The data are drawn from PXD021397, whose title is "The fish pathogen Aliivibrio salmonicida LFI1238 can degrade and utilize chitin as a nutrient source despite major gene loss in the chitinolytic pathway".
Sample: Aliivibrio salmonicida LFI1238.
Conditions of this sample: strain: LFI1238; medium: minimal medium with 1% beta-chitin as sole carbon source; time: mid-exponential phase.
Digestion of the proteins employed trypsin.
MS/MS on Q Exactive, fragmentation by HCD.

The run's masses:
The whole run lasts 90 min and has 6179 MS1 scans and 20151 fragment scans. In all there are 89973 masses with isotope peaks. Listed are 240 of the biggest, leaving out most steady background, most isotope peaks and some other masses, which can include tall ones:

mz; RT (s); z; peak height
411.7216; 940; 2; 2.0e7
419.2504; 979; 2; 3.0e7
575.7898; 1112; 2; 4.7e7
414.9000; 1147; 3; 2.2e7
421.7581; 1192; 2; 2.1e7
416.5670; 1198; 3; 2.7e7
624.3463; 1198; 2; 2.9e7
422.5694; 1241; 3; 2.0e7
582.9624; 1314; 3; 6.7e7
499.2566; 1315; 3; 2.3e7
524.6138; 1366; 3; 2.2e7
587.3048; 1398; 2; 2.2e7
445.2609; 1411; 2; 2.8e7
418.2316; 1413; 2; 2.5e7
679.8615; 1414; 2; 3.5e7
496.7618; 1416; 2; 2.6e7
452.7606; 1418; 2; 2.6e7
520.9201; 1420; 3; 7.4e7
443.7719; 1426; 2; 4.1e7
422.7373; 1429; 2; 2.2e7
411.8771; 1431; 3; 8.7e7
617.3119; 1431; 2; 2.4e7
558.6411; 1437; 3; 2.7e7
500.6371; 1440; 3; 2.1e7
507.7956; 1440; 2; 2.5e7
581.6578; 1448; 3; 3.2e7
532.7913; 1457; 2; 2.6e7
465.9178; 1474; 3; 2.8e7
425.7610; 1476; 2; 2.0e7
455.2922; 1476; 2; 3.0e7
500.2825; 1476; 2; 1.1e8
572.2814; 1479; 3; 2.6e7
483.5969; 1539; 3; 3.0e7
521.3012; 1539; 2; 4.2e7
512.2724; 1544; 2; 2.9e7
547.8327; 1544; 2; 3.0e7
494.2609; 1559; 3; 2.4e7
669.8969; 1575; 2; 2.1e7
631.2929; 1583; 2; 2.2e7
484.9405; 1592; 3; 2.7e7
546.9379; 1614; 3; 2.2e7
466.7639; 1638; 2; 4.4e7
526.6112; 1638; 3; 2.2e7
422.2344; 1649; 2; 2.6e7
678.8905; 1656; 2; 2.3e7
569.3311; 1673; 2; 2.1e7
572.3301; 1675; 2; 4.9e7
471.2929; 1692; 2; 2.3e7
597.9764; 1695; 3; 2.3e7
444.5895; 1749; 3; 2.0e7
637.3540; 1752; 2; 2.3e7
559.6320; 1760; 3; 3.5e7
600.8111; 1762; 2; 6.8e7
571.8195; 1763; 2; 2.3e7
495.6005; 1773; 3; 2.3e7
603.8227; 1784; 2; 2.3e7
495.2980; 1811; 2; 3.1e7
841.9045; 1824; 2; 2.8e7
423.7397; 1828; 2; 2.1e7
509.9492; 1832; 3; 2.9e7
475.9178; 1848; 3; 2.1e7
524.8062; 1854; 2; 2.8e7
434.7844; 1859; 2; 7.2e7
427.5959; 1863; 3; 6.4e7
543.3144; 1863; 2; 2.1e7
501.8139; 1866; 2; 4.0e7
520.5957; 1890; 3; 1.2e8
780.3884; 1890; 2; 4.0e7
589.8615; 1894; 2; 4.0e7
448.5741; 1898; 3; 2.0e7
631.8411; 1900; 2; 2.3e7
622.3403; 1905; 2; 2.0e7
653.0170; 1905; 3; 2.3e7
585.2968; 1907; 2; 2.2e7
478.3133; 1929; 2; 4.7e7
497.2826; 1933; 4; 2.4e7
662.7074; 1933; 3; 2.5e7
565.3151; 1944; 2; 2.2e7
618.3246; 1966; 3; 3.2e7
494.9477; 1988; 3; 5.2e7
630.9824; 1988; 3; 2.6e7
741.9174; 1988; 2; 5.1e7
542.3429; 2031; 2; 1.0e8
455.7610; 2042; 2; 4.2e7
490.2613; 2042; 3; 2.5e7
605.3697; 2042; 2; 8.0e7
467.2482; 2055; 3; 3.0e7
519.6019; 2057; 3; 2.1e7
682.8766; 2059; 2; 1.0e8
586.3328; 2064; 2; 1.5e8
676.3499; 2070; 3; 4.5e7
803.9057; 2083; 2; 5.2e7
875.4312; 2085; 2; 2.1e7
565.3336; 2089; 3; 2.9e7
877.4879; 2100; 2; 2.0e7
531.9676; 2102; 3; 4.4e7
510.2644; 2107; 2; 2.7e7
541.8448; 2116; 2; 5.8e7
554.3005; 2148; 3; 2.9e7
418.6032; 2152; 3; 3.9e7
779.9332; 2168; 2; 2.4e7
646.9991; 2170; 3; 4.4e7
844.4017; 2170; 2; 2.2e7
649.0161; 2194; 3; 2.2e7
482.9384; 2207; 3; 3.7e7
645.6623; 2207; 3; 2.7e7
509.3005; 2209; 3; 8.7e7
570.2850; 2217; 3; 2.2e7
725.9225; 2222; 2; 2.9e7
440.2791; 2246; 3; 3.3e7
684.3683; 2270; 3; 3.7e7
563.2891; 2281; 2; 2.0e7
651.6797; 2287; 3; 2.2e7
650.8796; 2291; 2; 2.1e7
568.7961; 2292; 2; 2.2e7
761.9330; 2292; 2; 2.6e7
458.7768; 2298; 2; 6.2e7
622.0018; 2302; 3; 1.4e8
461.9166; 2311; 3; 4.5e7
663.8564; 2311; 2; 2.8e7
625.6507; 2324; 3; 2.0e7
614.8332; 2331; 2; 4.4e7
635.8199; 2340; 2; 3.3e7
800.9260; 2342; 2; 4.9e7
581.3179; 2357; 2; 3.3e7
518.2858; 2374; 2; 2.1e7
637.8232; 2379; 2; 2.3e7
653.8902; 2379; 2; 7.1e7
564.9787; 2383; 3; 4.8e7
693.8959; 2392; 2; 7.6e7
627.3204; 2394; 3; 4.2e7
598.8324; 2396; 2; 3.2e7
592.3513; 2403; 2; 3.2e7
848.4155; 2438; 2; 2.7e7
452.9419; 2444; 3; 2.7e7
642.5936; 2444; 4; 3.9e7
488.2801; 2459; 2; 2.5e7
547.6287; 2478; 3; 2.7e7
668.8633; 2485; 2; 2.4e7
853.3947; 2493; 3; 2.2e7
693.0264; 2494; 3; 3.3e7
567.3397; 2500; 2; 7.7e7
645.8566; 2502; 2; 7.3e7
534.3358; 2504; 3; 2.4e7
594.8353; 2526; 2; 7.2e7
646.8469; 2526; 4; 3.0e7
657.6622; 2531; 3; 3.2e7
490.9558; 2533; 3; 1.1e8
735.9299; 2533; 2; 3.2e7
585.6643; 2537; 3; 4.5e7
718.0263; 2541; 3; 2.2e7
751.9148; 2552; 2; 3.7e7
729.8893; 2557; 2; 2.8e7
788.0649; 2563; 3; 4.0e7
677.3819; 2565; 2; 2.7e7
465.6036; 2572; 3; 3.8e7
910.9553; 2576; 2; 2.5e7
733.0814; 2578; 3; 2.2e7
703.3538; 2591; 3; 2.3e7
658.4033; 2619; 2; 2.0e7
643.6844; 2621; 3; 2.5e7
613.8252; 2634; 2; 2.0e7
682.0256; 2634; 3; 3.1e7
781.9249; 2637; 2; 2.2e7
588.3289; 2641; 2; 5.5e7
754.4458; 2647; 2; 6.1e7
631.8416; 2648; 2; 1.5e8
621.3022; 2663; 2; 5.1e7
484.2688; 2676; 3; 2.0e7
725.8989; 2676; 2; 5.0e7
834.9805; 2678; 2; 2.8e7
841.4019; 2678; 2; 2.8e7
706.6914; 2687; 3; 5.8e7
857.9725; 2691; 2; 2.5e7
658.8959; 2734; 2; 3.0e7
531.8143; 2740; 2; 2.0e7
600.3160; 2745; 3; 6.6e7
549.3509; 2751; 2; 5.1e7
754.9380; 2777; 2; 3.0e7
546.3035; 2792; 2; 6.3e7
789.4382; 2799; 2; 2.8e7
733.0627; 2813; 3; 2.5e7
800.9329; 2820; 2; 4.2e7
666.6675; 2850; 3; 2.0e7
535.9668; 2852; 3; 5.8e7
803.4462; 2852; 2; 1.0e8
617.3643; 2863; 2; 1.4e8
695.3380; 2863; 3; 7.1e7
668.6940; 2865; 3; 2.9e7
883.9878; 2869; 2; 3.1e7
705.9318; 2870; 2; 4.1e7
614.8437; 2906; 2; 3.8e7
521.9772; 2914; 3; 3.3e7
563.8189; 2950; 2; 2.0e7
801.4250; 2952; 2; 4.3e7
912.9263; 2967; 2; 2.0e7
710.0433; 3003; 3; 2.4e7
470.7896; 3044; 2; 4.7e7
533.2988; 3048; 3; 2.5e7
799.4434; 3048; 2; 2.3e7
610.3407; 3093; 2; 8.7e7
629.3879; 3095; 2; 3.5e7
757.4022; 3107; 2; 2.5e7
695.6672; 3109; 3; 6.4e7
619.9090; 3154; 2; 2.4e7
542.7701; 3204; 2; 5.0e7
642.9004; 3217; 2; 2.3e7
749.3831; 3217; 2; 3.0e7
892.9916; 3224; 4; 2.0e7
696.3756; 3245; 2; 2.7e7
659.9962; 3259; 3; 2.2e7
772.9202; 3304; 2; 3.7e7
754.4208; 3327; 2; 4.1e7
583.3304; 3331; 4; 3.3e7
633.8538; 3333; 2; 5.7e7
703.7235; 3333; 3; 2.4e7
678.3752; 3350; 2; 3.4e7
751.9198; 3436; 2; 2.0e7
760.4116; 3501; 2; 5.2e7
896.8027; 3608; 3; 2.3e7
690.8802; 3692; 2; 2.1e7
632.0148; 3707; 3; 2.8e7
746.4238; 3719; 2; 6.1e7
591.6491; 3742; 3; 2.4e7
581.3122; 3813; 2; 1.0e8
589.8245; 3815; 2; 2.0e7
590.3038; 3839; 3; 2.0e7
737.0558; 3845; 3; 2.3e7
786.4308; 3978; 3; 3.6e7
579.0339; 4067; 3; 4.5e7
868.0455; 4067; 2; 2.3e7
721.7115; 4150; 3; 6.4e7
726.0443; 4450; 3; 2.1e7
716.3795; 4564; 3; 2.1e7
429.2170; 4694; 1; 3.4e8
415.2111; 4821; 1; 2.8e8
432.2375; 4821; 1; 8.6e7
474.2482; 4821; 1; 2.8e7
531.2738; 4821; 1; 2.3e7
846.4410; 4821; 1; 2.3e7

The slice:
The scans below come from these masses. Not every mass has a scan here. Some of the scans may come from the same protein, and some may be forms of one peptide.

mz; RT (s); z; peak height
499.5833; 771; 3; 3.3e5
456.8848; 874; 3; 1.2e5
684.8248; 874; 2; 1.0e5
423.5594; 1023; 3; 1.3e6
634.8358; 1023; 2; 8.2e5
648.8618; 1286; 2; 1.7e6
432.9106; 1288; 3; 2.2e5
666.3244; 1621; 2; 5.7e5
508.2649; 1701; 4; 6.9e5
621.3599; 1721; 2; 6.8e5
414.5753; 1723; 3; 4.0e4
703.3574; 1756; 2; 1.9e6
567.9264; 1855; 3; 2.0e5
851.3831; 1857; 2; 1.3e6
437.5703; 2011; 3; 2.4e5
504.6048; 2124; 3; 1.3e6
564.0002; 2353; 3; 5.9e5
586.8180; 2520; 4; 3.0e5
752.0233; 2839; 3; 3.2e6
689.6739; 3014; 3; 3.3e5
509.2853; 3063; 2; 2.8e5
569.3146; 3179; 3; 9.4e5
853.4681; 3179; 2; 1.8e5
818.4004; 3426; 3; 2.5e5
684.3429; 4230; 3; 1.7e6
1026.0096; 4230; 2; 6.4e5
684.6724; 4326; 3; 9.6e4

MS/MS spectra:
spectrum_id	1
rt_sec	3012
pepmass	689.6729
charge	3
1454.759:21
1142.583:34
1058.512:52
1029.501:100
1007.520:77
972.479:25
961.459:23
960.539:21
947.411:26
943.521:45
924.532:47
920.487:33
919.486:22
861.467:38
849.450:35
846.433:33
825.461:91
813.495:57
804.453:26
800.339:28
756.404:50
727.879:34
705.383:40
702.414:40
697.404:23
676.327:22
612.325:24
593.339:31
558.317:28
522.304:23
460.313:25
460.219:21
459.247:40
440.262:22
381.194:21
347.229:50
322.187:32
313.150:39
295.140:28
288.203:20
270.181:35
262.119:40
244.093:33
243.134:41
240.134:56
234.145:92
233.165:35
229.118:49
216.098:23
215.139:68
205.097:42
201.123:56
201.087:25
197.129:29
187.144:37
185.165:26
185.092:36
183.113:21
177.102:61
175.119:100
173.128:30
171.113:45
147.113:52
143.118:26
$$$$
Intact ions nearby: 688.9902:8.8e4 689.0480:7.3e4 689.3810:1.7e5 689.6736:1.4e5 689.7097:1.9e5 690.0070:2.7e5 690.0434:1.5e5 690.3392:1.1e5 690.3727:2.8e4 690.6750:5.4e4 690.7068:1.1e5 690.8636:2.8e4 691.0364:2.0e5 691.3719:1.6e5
Fragment ions: 147.113: y1, 234.145: y2, 347.229: y3, 460.313: y4, 702.414: y6, 849.450: y7, 920.487: y8, 1007.520: y9, 800.339: b8, 947.411: b9, 943.521: y9-64, 240.134: b3-18, 295.140: internal PSQ-18, 313.150: internal PSQ, 460.219: internal PSQF
Best hit: GSLDDPSQFLSAM(ox)NQLLSK
Probability correct: 0.99
From: Chaperone protein HtpG (htpG, B6EHJ9)
Apparently also in the isolation window: IGVLEVPSFYVGLAEDTKK [z=3] - 171.113: b2, 270.181: b3, 861.467: y8, 960.539: y9, 1454.759: y13

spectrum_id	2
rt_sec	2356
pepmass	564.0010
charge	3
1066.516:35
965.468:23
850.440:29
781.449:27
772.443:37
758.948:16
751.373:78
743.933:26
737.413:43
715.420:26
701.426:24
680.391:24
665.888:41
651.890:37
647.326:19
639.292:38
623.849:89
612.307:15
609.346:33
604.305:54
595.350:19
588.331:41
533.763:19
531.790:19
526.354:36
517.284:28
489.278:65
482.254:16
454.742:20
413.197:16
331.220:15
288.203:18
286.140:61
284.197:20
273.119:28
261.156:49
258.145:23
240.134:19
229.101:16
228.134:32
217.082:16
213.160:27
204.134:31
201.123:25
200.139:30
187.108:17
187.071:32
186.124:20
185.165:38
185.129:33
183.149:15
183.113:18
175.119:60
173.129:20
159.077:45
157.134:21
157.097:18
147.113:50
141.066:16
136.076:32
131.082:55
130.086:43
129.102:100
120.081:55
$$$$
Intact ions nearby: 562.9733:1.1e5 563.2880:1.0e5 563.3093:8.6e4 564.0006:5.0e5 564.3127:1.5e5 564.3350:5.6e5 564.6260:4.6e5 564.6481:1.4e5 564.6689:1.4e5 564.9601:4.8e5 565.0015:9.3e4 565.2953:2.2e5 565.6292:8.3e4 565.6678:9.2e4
Fragment ions: 147.113: y1, 204.134: y2, 261.156: y3, 131.082: y3^2, 526.354: y10^2, 413.197: b3, 639.292: b5, 454.742: b7^2, 609.346: b10^2, 665.888: b11^2, 715.420: b12^2, 743.933: b13^2, 772.443: b14^2, 129.102: y1-18, 130.086: y1-17, 186.124: y2-18, 187.108: y2-17, 229.101: a2
Best hit: C(pyrocam)LRPELRPIVIVGGK
Probability correct: 0.70
From: T-protein (tyrA, B6EGC4), if the peptide is right

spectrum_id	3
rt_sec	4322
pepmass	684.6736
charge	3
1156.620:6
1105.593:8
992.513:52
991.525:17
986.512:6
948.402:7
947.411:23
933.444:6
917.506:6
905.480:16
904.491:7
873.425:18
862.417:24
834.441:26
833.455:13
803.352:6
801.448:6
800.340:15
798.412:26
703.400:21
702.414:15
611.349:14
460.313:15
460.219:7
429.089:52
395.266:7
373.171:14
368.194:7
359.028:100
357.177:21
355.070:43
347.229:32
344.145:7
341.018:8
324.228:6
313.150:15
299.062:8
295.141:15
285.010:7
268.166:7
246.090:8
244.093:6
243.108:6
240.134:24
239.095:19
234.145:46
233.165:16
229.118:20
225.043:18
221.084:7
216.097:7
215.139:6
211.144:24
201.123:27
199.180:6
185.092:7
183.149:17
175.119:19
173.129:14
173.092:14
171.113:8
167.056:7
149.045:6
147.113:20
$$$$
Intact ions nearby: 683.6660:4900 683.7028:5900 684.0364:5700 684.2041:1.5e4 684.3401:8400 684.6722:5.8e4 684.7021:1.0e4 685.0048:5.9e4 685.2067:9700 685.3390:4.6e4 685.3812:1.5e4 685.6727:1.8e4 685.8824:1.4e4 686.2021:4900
Compared with scan 1, this peptide measures about 15.00 Da lighter. The peaks in common include that scan's b8, b9, y1, y2, y3 and y4. Shifted by that mass: that scan's y7 to 834.441, y8 to 905.480, y9 to 992.513.
Fragment ions: 147.113: y1, 234.145: y2, 347.229: y3, 460.313: y4, 703.400: y6, 834.441: y7, 905.480: y8, 992.513: y9, 1105.593: y10, 373.171: b4, 800.340: b8, 947.411: b9, 240.134: b3-18, 295.141: internal PSQ-18, 313.150: internal PSQ, 344.145: internal LDD, 357.177: internal N(deam)QL, 460.219: internal PSQF
Best hit: GSLDDPSQFLSAMN(deam)QLLSK
Probability correct: 0.60
Other contenders: GSLDDPSQFLSAMNQ(deam)LLSK (confidence 0.30)
These differ only in where the modification sits.
From: Chaperone protein HtpG (htpG, B6EHJ9)

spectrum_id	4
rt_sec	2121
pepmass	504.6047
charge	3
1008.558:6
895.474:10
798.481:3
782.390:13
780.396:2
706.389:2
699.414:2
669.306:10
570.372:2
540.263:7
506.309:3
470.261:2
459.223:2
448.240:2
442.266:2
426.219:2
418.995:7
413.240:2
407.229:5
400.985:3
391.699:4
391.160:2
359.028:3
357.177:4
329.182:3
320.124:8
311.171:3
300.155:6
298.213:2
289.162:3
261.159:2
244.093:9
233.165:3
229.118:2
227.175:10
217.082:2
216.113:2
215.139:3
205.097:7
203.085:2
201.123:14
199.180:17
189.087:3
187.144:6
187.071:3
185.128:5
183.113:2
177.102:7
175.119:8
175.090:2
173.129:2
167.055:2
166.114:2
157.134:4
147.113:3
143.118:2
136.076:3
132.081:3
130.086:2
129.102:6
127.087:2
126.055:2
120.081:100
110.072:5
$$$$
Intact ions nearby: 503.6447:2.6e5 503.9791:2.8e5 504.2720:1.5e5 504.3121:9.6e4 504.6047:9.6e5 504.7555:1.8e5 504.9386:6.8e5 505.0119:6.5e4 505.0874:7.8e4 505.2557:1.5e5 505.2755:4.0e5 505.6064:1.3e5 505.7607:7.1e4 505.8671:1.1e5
Fragment ions: 175.119: y1, 289.162: y2, 426.219: y3, 540.263: y4, 669.306: y5, 782.390: y6, 391.699: y6^2, 895.474: y7, 448.240: y7^2, 1008.558: y8, 205.097: b2, 320.124: b3, 391.160: b4, 177.102: a2, 157.134: internal AI-28, 185.128: internal AI, 187.071: internal DA, 244.093: internal EN, 300.155: internal DAI, 357.177: internal LEN, 413.240: internal DAIL, 470.261: internal LLEN, 110.072: H immonium, 120.081: F immonium
Best hit: FGDAILLLENHNR
Probability correct: 0.99
From: T-protein (tyrA, B6EGC4)
Apparently also in the isolation window: ILAGISGVVEAVKPR [z=3] - 227.175: b2, 298.213: b3, 570.372: y5, 699.414: y6, 798.481: y7

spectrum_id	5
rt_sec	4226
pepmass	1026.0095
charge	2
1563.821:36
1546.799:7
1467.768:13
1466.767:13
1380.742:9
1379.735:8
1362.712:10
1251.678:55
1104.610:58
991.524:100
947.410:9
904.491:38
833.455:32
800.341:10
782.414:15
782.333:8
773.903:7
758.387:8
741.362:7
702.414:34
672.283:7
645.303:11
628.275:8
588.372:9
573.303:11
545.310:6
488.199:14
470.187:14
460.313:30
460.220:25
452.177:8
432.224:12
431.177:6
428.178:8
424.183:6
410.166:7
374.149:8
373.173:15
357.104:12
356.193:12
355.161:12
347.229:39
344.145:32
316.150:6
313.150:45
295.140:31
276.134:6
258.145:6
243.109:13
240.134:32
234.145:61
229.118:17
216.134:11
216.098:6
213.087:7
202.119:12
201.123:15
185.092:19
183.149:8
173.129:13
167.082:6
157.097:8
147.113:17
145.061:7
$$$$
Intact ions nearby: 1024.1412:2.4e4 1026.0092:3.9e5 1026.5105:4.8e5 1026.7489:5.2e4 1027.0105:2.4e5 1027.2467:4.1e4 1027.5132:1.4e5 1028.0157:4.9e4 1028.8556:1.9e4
Relative to scan 1, the neutral mass is about 15.99 Da lighter. Recurring here: that scan's b8, b9, y1, y2, y3, y4 and y6. Moved by the same mass: that scan's y7 to 833.455, y8 to 904.491, y9 to 991.524.
Fragment ions: 147.113: y1, 234.145: y2, 347.229: y3, 460.313: y4, 588.372: y5, 702.414: y6, 833.455: y7, 904.491: y8, 991.524: y9, 1104.610: y10, 1251.678: y11, 1379.735: y12, 1466.767: y13, 1563.821: y14, 782.414: y14^2, 145.061: b2, 258.145: b3, 373.173: b4, 488.199: b5, 672.283: b7, 800.341: b8, 947.410: b9, 216.134: y2-18, 1362.712: y12-17, 1546.799: y14-17, 773.903: y14-17^2, 240.134: b3-18, 355.161: b4-18, 470.187: b5-18, 782.333: b8-18, 157.097: internal PS-28, 167.082: internal PS-18, 173.129: internal SL-28, 185.092: internal PS, 201.123: internal SL, 213.087: internal DP, 216.098: internal SQ, 229.118: internal LD, 243.109: internal NQ, 276.134: internal QF, 295.140: internal PSQ-18, 313.150: internal PSQ, 316.150: internal SLD, 344.145: internal LDD, 356.193: internal NQL, 374.149: internal MNQ, 428.178: internal DPSQ, 431.177: internal SLDD, 460.220: internal PSQF, 573.303: internal PSQFL, 1380.742: y12+i, 1467.768: y13+i
Best hit: GSLDDPSQFLSAMNQLLSK
Probability correct: 0.99
From: Chaperone protein HtpG (htpG, B6EHJ9)

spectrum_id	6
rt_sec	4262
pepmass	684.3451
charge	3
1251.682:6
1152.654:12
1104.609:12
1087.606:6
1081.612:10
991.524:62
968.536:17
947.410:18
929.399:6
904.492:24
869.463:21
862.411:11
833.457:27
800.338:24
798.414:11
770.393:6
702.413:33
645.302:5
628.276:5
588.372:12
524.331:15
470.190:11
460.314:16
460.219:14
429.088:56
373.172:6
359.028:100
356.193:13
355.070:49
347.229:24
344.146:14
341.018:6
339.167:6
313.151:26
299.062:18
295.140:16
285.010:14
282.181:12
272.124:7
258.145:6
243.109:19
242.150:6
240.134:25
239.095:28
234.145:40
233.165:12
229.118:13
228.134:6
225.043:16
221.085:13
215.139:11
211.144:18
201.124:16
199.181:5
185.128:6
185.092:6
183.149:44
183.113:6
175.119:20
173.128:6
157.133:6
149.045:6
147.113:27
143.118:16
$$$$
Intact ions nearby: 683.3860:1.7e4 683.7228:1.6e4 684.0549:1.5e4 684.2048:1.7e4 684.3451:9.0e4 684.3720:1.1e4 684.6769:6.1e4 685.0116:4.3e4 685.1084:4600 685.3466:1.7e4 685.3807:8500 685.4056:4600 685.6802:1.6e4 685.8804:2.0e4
Same neutral mass as scan 5, at another charge. Recurring here: that scan's y4, y5, y6, y7, y8, y9, y10 and y11.
Fragment ions: 147.113: y1, 234.145: y2, 347.229: y3, 460.314: y4, 588.372: y5, 702.413: y6, 833.457: y7, 904.492: y8, 991.524: y9, 1104.609: y10, 1251.682: y11, 258.145: b3, 373.172: b4, 800.338: b8, 947.410: b9, 240.134: b3-18, 470.190: b5-18, 929.399: b9-18, 295.140: internal PSQ-18, 313.151: internal PSQ, 344.146: internal LDD, 356.193: internal NQL, 460.219: internal PSQF
Best hit: GSLDDPSQFLSAMNQLLSK
Probability correct: 0.99
From: Chaperone protein HtpG (htpG, B6EHJ9)

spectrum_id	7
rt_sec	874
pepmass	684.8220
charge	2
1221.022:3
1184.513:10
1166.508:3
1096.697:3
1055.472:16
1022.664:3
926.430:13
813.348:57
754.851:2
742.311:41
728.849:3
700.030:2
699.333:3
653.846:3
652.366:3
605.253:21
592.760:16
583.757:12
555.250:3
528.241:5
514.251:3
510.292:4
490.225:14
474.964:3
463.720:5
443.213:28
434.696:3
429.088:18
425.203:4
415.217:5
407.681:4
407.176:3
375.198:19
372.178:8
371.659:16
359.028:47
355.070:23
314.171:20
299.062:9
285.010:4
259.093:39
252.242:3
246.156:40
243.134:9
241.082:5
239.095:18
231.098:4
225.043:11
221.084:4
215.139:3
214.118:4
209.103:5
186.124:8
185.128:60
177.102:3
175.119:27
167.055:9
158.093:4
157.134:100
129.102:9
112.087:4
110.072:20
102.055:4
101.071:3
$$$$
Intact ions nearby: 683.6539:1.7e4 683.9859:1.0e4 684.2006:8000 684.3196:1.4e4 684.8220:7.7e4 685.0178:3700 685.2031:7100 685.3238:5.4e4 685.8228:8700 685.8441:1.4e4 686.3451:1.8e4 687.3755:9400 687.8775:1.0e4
Fragment ions: 175.119: y1, 246.156: y2, 375.198: y3, 490.225: y4, 605.253: y5, 742.311: y6, 371.659: y6^2, 813.348: y7, 407.176: y7^2, 926.430: y8, 463.720: y8^2, 1055.472: y9, 528.241: y9^2, 1184.513: y10, 592.760: y10^2, 185.128: b2, 314.171: b3, 443.213: b4, 158.093: y1-17, 1166.508: y10-18, 583.757: y10-18^2, 425.203: b4-18, 157.134: a2, 415.217: a4, 209.103: internal AH, 215.139: internal IE-28, 231.098: internal EE-28, 241.082: internal EE-18, 243.134: internal IE, 259.093: internal EE, 372.178: internal IEE, 102.055: E immonium, 110.072: H immonium, 112.087: R-17 immonium, 407.681: y7^2+i
Best hit: AIEEIAHDDEAR
Probability correct: 0.99
From: Cbb3-type cytochrome c oxidase subunit (VSAL_I1566, B6ELT3)

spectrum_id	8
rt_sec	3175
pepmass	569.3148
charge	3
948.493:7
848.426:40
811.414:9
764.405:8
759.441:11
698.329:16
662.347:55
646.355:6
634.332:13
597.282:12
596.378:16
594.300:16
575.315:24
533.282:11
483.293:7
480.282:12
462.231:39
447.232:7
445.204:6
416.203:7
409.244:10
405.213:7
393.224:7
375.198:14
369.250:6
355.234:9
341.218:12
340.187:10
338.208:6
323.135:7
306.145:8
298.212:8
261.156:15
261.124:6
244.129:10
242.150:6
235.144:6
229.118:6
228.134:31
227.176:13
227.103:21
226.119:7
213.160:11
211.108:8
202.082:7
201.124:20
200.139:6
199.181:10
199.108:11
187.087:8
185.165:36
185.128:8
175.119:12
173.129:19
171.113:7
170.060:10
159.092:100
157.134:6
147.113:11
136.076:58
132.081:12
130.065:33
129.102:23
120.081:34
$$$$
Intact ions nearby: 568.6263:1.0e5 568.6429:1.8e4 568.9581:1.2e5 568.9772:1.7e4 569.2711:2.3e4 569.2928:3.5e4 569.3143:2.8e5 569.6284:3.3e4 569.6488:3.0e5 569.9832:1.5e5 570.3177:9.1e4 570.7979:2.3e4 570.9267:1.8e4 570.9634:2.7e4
Fragment ions: 147.113: y1, 261.156: y2, 375.198: y3, 462.231: y4, 575.315: y5, 662.347: y6, 848.426: y7, 228.134: b2, 341.218: b3, 596.378: b6, 759.441: b7, 129.102: y1-18, 244.129: y2-17, 445.204: y4-17, 416.203: y7-17^2, 211.108: b2-17, 200.139: a2, 157.134: internal LA-28, 173.129: internal SL-28, 185.128: internal LA, 199.181: internal LL-28, 201.124: internal SL, 202.082: internal SN, 227.176: internal LL, 242.150: internal QL, 298.212: internal LLA, 306.145: internal AAY, 355.234: internal QLL, 369.250: internal LLAA, 405.213: internal AAYV, 136.076: Y immonium, 159.092: W immonium
Best hit: VQLLAAYVWSLSNNK
Probability correct: 0.99
From: Cbb3-type cytochrome c oxidase subunit (VSAL_I1566, B6ELT3)

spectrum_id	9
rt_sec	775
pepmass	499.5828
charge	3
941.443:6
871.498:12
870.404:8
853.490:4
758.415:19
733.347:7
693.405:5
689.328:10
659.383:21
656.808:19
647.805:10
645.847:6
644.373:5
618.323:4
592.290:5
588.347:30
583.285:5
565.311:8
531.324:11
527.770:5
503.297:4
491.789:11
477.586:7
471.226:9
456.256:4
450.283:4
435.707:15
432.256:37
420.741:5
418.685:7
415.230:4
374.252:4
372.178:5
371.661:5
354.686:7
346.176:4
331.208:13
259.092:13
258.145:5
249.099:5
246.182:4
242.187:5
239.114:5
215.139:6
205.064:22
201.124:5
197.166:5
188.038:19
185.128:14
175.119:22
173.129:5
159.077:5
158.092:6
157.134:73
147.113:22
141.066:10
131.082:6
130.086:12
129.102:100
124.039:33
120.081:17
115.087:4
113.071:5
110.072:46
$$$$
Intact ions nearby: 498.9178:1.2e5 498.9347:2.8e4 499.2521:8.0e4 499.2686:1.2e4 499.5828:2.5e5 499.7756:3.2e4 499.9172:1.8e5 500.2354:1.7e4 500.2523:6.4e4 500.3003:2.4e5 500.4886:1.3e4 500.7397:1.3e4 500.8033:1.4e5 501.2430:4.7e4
Compared with scan 7, the neutral mass is about 128.10 Da heavier. Shared peaks include scan 7's b2. Moved by the same mass: that scan's y2 to 374.252 (y3 here), y3 to 503.297 (y4 here), y4 to 618.323 (y5 here), y5 to 733.347 (y6 here), y6 to 870.404 (y7 here).
Fragment ions: 147.113: y1, 374.252: y3, 503.297: y4, 618.323: y5, 733.347: y6, 870.404: y7, 435.707: y7^2, 941.443: y8, 471.226: y8^2, 527.770: y9^2, 592.290: y10^2, 656.808: y11^2, 185.128: b2, 129.102: y1-18, 130.086: y1-17, 583.285: y10-18^2, 647.805: y11-18^2, 157.134: a2, 372.178: internal IEE, 110.072: H immonium
Best hit: AIEEIAHDDEARK
Probability correct: 0.99
From: Cbb3-type cytochrome c oxidase subunit (VSAL_I1566, B6ELT3)
Apparently also in the isolation window: KLNVNANVK [z=2] - 242.187: b2, 246.182: y2, 644.373: y6, 758.415: y7, 853.490: b8, 871.498: y8

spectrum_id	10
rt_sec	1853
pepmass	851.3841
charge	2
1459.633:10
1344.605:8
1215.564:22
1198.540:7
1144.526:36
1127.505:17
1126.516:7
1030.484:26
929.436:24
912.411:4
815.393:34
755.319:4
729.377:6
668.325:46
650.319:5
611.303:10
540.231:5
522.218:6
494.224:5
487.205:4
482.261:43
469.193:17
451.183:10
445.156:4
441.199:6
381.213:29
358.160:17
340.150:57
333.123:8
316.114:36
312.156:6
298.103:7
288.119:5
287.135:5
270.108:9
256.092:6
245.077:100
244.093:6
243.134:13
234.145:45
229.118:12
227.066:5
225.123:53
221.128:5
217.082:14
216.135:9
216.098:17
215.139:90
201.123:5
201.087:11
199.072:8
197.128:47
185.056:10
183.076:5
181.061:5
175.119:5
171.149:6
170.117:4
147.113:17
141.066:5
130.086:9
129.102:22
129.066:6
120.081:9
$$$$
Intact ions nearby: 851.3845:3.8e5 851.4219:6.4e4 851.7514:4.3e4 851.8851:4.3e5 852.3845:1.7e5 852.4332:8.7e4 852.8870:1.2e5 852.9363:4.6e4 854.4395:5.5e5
Fragment ions: 147.113: y1, 234.145: y2, 381.213: y3, 482.261: y4, 611.303: y5, 668.325: y6, 815.393: y7, 929.436: y8, 1030.484: y9, 1144.526: y10, 1215.564: y11, 1344.605: y12, 1459.633: y13, 243.134: b2, 358.160: b3, 487.205: b4, 129.102: y1-18, 130.086: y1-17, 216.135: y2-18, 650.319: y6-18, 912.411: y8-17, 1126.516: y10-18, 1127.505: y10-17, 1198.540: y11-17, 225.123: b2-18, 340.150: b3-18, 469.193: b4-18, 540.231: b5-18, 755.319: b7-18, 215.139: a2, 183.076: internal EA-18, 201.087: internal EA, 201.123: internal LD-28, 216.098: internal NT, 217.082: internal DE-28, 227.066: internal DE-18, 229.118: internal LD, 245.077: internal DE, 270.108: internal GET-18, 287.135: internal ANT, 288.119: internal GET, 298.103: internal DEA-18, 316.114: internal DEA, 120.081: F immonium
Best hit: ELDEANTNFGETFSK
Probability correct: 0.99
From: Cbb3-type cytochrome c oxidase subunit (VSAL_I1566, B6ELT3)

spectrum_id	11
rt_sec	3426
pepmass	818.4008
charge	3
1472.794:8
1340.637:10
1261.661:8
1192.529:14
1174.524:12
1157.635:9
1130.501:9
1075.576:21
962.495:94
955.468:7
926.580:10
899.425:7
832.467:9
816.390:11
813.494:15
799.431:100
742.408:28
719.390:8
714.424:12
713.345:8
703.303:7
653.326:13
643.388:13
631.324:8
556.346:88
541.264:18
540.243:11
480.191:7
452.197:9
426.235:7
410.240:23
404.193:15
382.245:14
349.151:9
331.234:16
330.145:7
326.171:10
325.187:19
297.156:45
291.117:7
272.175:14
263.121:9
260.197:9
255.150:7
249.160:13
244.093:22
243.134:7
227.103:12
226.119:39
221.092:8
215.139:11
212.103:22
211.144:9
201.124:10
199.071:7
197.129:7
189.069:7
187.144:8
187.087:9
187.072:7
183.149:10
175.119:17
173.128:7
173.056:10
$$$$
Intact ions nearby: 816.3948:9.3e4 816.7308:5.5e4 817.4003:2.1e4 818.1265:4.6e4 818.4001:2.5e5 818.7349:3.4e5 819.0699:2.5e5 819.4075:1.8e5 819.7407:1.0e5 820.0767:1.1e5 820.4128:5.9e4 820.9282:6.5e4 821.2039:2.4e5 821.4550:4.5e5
Fragment ions: 260.197: y2, 331.234: y3, 556.346: y5, 742.408: y7, 799.431: y8, 962.495: y9, 1075.576: y10, 1261.661: y11, 189.069: b2, 480.191: b5, 1192.529: b12, 1174.524: b12-18, 452.197: a5, 187.072: internal GE, 187.144: internal LT-28, 197.129: internal LT-18, 212.103: internal PN, 215.139: internal LT, 221.092: internal YG, 226.119: internal PQ, 227.103: internal EP, 244.093: internal GGE, 297.156: internal PQA, 325.187: internal PNL, 410.240: internal PQAI, 426.235: internal PNLT, 541.264: internal PNLTD
Best hit: GMSGFPNLTDTAWLYGGEPQAIK
Probability correct: 0.90
From: Cbb3-type cytochrome c oxidase subunit (VSAL_I1566, B6ELT3)

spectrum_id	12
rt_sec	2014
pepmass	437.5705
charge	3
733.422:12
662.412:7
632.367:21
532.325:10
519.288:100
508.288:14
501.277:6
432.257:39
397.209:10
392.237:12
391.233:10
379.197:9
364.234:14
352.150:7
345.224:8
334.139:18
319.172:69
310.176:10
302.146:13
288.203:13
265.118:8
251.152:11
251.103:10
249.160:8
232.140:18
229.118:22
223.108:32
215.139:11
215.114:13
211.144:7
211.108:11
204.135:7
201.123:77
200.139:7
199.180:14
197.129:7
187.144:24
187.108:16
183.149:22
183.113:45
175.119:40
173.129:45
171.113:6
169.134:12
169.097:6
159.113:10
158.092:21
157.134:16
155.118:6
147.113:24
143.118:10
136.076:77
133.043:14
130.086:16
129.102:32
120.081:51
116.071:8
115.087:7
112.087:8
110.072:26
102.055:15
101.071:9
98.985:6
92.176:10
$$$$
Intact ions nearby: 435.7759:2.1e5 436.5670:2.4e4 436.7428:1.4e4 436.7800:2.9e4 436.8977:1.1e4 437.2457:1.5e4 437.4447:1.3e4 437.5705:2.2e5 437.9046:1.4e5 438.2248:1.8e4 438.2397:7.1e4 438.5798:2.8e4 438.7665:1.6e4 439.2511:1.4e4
Fragment ions: 175.119: y1, 232.140: y2, 319.172: y3, 432.257: y4, 519.288: y5, 632.367: y6, 733.422: y7, 229.118: b2, 158.092: y1-17, 215.114: y2-17, 302.146: y3-17, 501.277: y5-18, 211.108: b2-18, 310.176: b3-18, 397.209: b4-18, 102.055: a1, 201.123: a2, 159.113: internal VS-28, 169.097: internal VS-18, 187.108: internal VS, 187.144: internal TL-28, 197.129: internal TL-18, 215.139: internal TL, 223.108: internal SY-28, 251.103: internal SY, 265.118: internal YT, 334.139: internal SYT-18, 352.150: internal SYT, 112.087: R-17 immonium, 136.076: Y immonium
Best hit: EVVSYTLSLSGR
Probability correct: 0.99
From: Cbb3-type cytochrome c oxidase subunit (VSAL_I1566, B6ELT3)

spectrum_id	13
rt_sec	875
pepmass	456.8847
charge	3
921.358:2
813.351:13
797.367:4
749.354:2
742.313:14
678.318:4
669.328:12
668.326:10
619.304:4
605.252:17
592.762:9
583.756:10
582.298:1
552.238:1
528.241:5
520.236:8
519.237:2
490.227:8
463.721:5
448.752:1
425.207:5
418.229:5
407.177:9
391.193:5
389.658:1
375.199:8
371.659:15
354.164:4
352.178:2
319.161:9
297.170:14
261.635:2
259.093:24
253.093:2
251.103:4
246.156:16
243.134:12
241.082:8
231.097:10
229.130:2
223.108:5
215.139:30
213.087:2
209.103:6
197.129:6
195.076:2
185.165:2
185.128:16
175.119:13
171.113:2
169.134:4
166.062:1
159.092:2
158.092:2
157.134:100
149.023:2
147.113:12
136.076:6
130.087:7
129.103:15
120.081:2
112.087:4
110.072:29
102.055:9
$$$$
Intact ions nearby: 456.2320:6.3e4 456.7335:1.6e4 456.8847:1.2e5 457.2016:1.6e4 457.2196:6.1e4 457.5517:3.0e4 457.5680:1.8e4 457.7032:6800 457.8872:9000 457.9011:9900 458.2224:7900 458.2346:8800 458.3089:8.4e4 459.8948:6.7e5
The same neutral mass as scan 7, in a different charge state and at about the same time. Shared peaks include scan 7's y5, y6, y6^2, y7, y7^2, y8^2, y9^2 and y10^2.
Fragment ions: 175.119: y1, 246.156: y2, 375.199: y3, 490.227: y4, 605.252: y5, 742.313: y6, 371.659: y6^2, 813.351: y7, 407.177: y7^2, 463.721: y8^2, 528.241: y9^2, 592.762: y10^2, 185.128: b2, 158.092: y1-17, 229.130: y2-17, 519.237: y9-18^2, 583.756: y10-18^2, 425.207: b4-18, 157.134: a2, 209.103: internal AH, 215.139: internal IE-28, 231.097: internal EE-28, 241.082: internal EE-18, 243.134: internal IE, 253.093: internal HD, 259.093: internal EE, 102.055: E immonium, 110.072: H immonium, 112.087: R-17 immonium
Best hit: AIEEIAHDDEAR
Probability correct: 0.99
From: Cbb3-type cytochrome c oxidase subunit (VSAL_I1566, B6ELT3)

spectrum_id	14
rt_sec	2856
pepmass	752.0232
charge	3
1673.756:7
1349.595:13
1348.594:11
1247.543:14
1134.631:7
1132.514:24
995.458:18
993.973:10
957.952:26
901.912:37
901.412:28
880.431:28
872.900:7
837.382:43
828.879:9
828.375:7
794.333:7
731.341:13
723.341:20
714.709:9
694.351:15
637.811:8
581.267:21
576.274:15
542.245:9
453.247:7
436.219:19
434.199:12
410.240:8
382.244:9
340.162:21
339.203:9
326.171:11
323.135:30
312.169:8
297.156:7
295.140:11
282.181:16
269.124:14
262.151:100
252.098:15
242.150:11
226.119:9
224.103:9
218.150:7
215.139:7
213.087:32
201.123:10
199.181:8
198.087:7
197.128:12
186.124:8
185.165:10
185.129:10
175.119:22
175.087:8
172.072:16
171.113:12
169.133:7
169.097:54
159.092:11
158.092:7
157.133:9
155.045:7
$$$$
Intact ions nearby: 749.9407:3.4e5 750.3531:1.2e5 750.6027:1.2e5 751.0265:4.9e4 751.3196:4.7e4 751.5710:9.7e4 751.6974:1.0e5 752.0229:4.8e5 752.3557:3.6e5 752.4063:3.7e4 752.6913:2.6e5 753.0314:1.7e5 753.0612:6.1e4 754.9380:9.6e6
Fragment ions: 175.119: y1, 262.151: y2, 434.199: y4, 581.267: y5, 694.351: y6, 880.431: y7, 995.458: y8, 1132.514: y9, 1247.543: y10, 1348.594: y11, 731.341: y12^2, 1673.756: y14, 837.382: y14^2, 872.900: y15^2, 901.412: y16^2, 957.952: y17^2, 172.072: b2, 269.124: b3, 340.162: b4, 453.247: b5, 158.092: y1-17, 828.375: y14-18^2, 155.045: b2-17, 252.098: b3-17, 323.135: b4-17, 436.219: b5-17, 828.879: b16-17^2, 312.169: a4, 157.133: internal AL-28, 169.097: internal PA, 171.113: internal LG, 185.129: internal AL, 197.128: internal LT-18, 213.087: internal PD, 215.139: internal LT, 226.119: internal GAP, 242.150: internal ALG, 282.181: internal PAL, 326.171: internal PDL, 339.203: internal PALG, 410.240: internal PALGA, 542.245: internal PDLTD, 159.092: W immonium, 901.912: y16^2+i, 1349.595: y11+i
Best hit: GNPALGAPDLTDHDWLFGDSR
Probability correct: 0.99
From: Cbb3-type cytochrome c oxidase subunit (VSAL_I1566, B6ELT3)

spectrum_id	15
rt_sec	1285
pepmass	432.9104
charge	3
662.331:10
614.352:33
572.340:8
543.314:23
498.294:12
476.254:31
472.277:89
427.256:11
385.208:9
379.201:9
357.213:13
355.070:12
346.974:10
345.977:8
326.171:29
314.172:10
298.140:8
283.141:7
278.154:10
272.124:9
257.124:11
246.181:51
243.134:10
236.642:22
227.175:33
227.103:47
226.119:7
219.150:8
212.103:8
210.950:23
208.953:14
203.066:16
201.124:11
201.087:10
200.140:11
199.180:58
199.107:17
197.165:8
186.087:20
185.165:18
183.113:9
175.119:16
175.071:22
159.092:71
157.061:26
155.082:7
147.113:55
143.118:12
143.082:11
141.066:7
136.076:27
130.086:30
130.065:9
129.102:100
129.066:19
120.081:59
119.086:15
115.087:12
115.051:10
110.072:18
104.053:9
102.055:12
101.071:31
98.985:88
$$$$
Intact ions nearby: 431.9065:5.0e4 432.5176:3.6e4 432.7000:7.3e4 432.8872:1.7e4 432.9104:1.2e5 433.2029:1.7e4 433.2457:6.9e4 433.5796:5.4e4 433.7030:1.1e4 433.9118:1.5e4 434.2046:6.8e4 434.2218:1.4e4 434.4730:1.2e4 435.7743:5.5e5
Fragment ions: 147.113: y1, 246.181: y2, 472.277: y4, 236.642: y4^2, 543.314: y5, 614.352: y6, 227.175: b2, 427.256: b4, 498.294: b5, 129.102: y1-18, 130.086: y1-17, 357.213: y3-18, 199.180: a2, 257.124: internal AGQ, 272.124: internal EAA, 298.140: internal APE, 314.172: internal LEA, 326.171: internal PEV, 385.208: internal LEAA, 101.071: Q immonium, 102.055: E immonium
Best hit: LLEAAGQAAPEVK
Probability correct: 0.99
From: Chaperone protein HtpG (htpG, B6EHJ9)

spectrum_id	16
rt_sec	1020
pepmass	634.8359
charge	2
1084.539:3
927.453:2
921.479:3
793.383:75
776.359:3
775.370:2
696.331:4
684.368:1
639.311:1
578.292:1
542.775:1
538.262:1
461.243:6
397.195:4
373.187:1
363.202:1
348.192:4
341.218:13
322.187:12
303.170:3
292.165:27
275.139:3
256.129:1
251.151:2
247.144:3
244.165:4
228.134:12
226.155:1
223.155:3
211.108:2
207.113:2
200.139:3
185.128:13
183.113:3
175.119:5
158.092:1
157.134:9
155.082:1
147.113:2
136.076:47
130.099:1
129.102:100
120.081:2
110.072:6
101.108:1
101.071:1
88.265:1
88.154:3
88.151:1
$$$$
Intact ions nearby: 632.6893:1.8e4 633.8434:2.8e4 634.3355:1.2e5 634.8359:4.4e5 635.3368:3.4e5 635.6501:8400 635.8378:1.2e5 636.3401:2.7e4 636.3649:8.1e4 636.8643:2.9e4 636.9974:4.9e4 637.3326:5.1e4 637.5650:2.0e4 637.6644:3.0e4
Fragment ions: 175.119: y1, 322.187: y2, 538.262: y4, 639.311: y5, 696.331: y6, 793.383: y7, 397.195: y7^2, 921.479: y8, 461.243: y8^2, 1084.539: y9, 542.775: y9^2, 578.292: y10^2, 185.128: b2, 348.192: b3, 158.092: y1-17, 775.370: y7-18, 776.359: y7-17, 157.134: a2, 155.082: internal PG, 226.155: internal KP, 256.129: internal PGT, 292.165: internal YK, 363.202: internal AYK, 101.108: K immonium, 120.081: F immonium, 136.076: Y immonium
Best hit: LAYKPGTSEFR
Probability correct: 0.99
From: Cbb3-type cytochrome c oxidase subunit (VSAL_I1566, B6ELT3)

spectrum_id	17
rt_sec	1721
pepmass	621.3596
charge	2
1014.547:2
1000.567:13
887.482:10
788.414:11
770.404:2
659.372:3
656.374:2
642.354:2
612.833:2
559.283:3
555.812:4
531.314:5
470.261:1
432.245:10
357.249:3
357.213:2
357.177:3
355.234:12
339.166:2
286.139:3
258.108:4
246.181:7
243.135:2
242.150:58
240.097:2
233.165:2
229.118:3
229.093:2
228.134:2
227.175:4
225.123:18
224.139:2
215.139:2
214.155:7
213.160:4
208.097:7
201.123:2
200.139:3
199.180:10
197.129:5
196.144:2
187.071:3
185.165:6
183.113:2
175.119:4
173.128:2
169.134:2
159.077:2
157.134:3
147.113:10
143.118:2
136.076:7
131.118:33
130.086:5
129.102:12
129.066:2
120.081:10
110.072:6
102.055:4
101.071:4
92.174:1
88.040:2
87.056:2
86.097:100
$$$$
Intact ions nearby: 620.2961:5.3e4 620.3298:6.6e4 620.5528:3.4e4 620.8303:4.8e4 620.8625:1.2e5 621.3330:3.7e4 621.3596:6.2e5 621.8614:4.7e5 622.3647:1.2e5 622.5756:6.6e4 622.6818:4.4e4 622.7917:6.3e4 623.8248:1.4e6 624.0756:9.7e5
Fragment ions: 147.113: y1, 246.181: y2, 432.245: y4, 531.314: y5, 659.372: y6, 788.414: y7, 887.482: y8, 1000.567: y9, 242.150: b2, 355.234: b3, 129.102: y1-18, 130.086: y1-17, 357.213: y3-18, 770.404: y7-18, 555.812: y10-18^2, 224.139: b2-18, 225.123: b2-17, 214.155: a2, 159.077: internal GE-28, 185.165: internal LV-28, 187.071: internal GE, 200.139: internal QV-28, 201.123: internal VE-28, 213.160: internal LV, 228.134: internal QV, 229.118: internal VE, 240.097: internal EQ-18, 258.108: internal EQ, 286.139: internal VGE, 339.166: internal VEQ-18, 357.177: internal VEQ, 470.261: internal QLVE, 86.097: L/I immonium, 101.071: Q immonium, 102.055: E immonium
Best hit: LQLVEQVGEVK
Probability correct: 0.99
From: T-protein (tyrA, B6EGC4)

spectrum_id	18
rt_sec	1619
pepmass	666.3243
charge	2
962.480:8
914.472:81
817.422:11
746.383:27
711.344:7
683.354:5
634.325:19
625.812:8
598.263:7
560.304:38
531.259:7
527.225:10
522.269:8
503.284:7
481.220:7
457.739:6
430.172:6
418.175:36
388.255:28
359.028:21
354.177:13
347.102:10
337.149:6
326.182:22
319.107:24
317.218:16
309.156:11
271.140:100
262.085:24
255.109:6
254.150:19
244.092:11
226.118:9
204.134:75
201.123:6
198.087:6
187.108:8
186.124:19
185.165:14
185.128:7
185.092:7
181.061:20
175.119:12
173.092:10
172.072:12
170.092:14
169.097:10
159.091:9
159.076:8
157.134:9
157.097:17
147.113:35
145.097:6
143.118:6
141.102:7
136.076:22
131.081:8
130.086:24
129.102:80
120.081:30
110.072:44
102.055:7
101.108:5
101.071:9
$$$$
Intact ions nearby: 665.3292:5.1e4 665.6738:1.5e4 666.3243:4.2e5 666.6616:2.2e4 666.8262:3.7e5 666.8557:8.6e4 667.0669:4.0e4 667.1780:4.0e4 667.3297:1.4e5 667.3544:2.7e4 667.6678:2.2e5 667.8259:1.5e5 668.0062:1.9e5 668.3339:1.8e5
Fragment ions: 147.113: y1, 204.134: y2, 317.218: y3, 388.255: y4, 503.284: y5, 560.304: y6, 746.383: y7, 817.422: y8, 914.472: y9, 457.739: y9^2, 531.259: y10^2, 157.097: b2, 271.140: b3, 418.175: b4, 130.086: y1-17, 186.124: y2-18, 187.108: y2-17, 354.177: b4-64, 522.269: b6-64, 129.102: a2, 634.325: precursor-64^2, 141.102: internal PA-28, 157.134: internal AL-28, 169.097: internal PA, 172.072: internal GN, 185.128: internal AL, 244.092: internal GDA, 262.085: internal NM(ox), 319.107: internal GNM(ox), 430.172: internal AWGD, 527.225: internal PAWGD, 598.263: internal PAWGDA, 101.108: K immonium, 159.091: W immonium
Best hit: VGNM(ox)PAWGDALGK
Probability correct: 0.99
From: Cbb3-type cytochrome c oxidase subunit (VSAL_I1566, B6ELT3)

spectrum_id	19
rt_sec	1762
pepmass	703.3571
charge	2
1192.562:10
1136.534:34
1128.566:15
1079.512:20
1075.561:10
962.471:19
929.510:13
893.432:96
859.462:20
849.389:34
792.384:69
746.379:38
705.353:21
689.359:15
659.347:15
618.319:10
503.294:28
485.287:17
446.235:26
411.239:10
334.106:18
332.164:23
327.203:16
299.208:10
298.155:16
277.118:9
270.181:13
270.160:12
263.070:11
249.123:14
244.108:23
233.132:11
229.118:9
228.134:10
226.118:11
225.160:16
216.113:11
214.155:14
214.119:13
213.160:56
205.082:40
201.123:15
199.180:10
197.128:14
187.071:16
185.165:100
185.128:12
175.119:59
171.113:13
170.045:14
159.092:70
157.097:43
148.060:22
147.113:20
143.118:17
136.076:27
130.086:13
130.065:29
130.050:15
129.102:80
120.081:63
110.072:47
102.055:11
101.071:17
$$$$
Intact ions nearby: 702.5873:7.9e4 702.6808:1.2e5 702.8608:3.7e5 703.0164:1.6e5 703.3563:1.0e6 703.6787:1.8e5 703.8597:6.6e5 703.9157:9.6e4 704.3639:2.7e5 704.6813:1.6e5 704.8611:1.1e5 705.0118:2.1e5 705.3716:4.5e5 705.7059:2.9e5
Fragment ions: 175.119: y1, 503.294: y4, 618.319: y5, 705.353: y6, 792.384: y7, 893.432: y8, 1079.512: y9, 1136.534: y10, 157.097: b2, 270.181: b3, 327.203: b4, 485.287: y4-18, 129.102: a2, 299.208: a4, 101.071: Q immonium, 159.092: W immonium
Best hit: GVLGWTSSDQTVR
Probability correct: 0.99
From: Cbb3-type cytochrome c oxidase subunit (VSAL_I1566, B6ELT3)
Apparently also in the isolation window: VIADM(ox)LSNVGVDR [z=2] - 213.160: b2, 446.235: y4, 659.347: b6, 746.379: b7, 859.462: y8, 1192.562: y11

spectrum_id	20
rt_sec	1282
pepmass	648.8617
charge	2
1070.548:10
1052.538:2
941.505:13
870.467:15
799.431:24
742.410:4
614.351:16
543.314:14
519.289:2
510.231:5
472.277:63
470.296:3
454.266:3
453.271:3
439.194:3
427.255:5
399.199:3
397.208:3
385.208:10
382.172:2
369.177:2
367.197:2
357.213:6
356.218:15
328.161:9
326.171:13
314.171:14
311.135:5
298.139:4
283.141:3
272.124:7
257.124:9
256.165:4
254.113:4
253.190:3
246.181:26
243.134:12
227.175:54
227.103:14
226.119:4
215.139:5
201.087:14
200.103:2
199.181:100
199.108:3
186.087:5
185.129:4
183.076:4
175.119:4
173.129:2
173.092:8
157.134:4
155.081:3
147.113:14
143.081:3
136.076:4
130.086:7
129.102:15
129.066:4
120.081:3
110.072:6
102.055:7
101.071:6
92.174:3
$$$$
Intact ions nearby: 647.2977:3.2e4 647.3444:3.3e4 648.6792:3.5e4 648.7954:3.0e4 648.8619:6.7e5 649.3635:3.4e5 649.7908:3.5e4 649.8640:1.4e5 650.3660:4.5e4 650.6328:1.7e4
The same neutral mass as scan 15, at another charge and at about the same time. Shared peaks include that scan's b2, b4, y1, y2, y4, y5 and y6.
Fragment ions: 147.113: y1, 246.181: y2, 472.277: y4, 543.314: y5, 614.351: y6, 742.410: y7, 799.431: y8, 870.467: y9, 941.505: y10, 1070.548: y11, 227.175: b2, 356.218: b3, 427.255: b4, 129.102: y1-18, 130.086: y1-17, 357.213: y3-18, 454.266: y4-18, 1052.538: y11-18, 199.181: a2, 129.066: internal AG, 143.081: internal AA, 173.092: internal EA-28, 183.076: internal EA-18, 186.087: internal GQ, 199.108: internal PE-28, 200.103: internal QA, 201.087: internal EA, 215.139: internal LE-28, 227.103: internal PE, 243.134: internal LE, 254.113: internal EAA-18, 257.124: internal AGQ, 272.124: internal EAA, 298.139: internal APE, 314.171: internal LEA, 326.171: internal PEV, 328.161: internal AAGQ, 369.177: internal AAPE, 385.208: internal LEAA, 397.208: internal APEV, 101.071: Q immonium, 102.055: E immonium
Best hit: LLEAAGQAAPEVK
Probability correct: 0.99
From: Chaperone protein HtpG (htpG, B6EHJ9)

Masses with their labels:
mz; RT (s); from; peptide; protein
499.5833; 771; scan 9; AIEEIAHDDEARK; Cbb3-type cytochrome c oxidase subunit (B6ELT3)
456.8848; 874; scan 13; AIEEIAHDDEAR; Cbb3-type cytochrome c oxidase subunit (B6ELT3)
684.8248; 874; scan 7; AIEEIAHDDEAR; Cbb3-type cytochrome c oxidase subunit (B6ELT3)
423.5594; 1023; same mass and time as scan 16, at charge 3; LAYKPGTSEFR; Cbb3-type cytochrome c oxidase subunit (B6ELT3)
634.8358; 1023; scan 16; LAYKPGTSEFR; Cbb3-type cytochrome c oxidase subunit (B6ELT3)
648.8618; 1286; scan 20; LLEAAGQAAPEVK; htpG
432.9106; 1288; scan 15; LLEAAGQAAPEVK; htpG
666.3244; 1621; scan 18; VGNM(ox)PAWGDALGK; Cbb3-type cytochrome c oxidase subunit (B6ELT3)
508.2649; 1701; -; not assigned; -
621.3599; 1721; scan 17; LQLVEQVGEVK; tyrA
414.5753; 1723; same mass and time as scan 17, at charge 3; LQLVEQVGEVK; tyrA
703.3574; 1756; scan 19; GVLGWTSSDQTVR; Cbb3-type cytochrome c oxidase subunit (B6ELT3)
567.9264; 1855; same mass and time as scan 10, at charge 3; ELDEANTNFGETFSK; Cbb3-type cytochrome c oxidase subunit (B6ELT3)
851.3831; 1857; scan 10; ELDEANTNFGETFSK; Cbb3-type cytochrome c oxidase subunit (B6ELT3)
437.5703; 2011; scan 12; EVVSYTLSLSGR; Cbb3-type cytochrome c oxidase subunit (B6ELT3)
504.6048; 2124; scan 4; FGDAILLLENHNR; tyrA
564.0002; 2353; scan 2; C(pyrocam)LRPELRPIVIVGGK (uncertain); tyrA, if the peptide is right
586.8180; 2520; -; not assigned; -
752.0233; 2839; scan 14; GNPALGAPDLTDHDWLFGDSR; Cbb3-type cytochrome c oxidase subunit (B6ELT3)
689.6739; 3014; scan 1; GSLDDPSQFLSAM(ox)NQLLSK; htpG
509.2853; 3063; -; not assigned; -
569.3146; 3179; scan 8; VQLLAAYVWSLSNNK; Cbb3-type cytochrome c oxidase subunit (B6ELT3)
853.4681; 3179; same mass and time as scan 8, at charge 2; VQLLAAYVWSLSNNK; Cbb3-type cytochrome c oxidase subunit (B6ELT3)
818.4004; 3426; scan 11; GMSGFPNLTDTAWLYGGEPQAIK; Cbb3-type cytochrome c oxidase subunit (B6ELT3)
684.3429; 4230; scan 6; GSLDDPSQFLSAMNQLLSK; htpG
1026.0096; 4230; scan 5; GSLDDPSQFLSAMNQLLSK; htpG
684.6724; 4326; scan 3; GSLDDPSQFLSAMN(deam)QLLSK (site uncertain); htpG

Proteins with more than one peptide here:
- Scans 1, 3, 5, 6, 15 and 20: 2 peptides of Chaperone protein HtpG (htpG, B6EHJ9). These scans cover residues 561-573 and 614-632 of its 632 residues.
- Scans 4 and 17: 2 peptides of T-protein (tyrA, B6EGC4). These scans cover residues 27-37 and 324-336 of its 377 residues. Scan 2 may belong here too.
- Scans 7, 8, 9, 10, 11, 12, 13, 14, 16, 18 and 19: 10 peptides of Cbb3-type cytochrome c oxidase subunit (VSAL_I1566, B6ELT3). These scans cover residues 84-96, 120-158, 178-200, 208-220, 225-236, 263-283 and 310-324 of its 324 residues.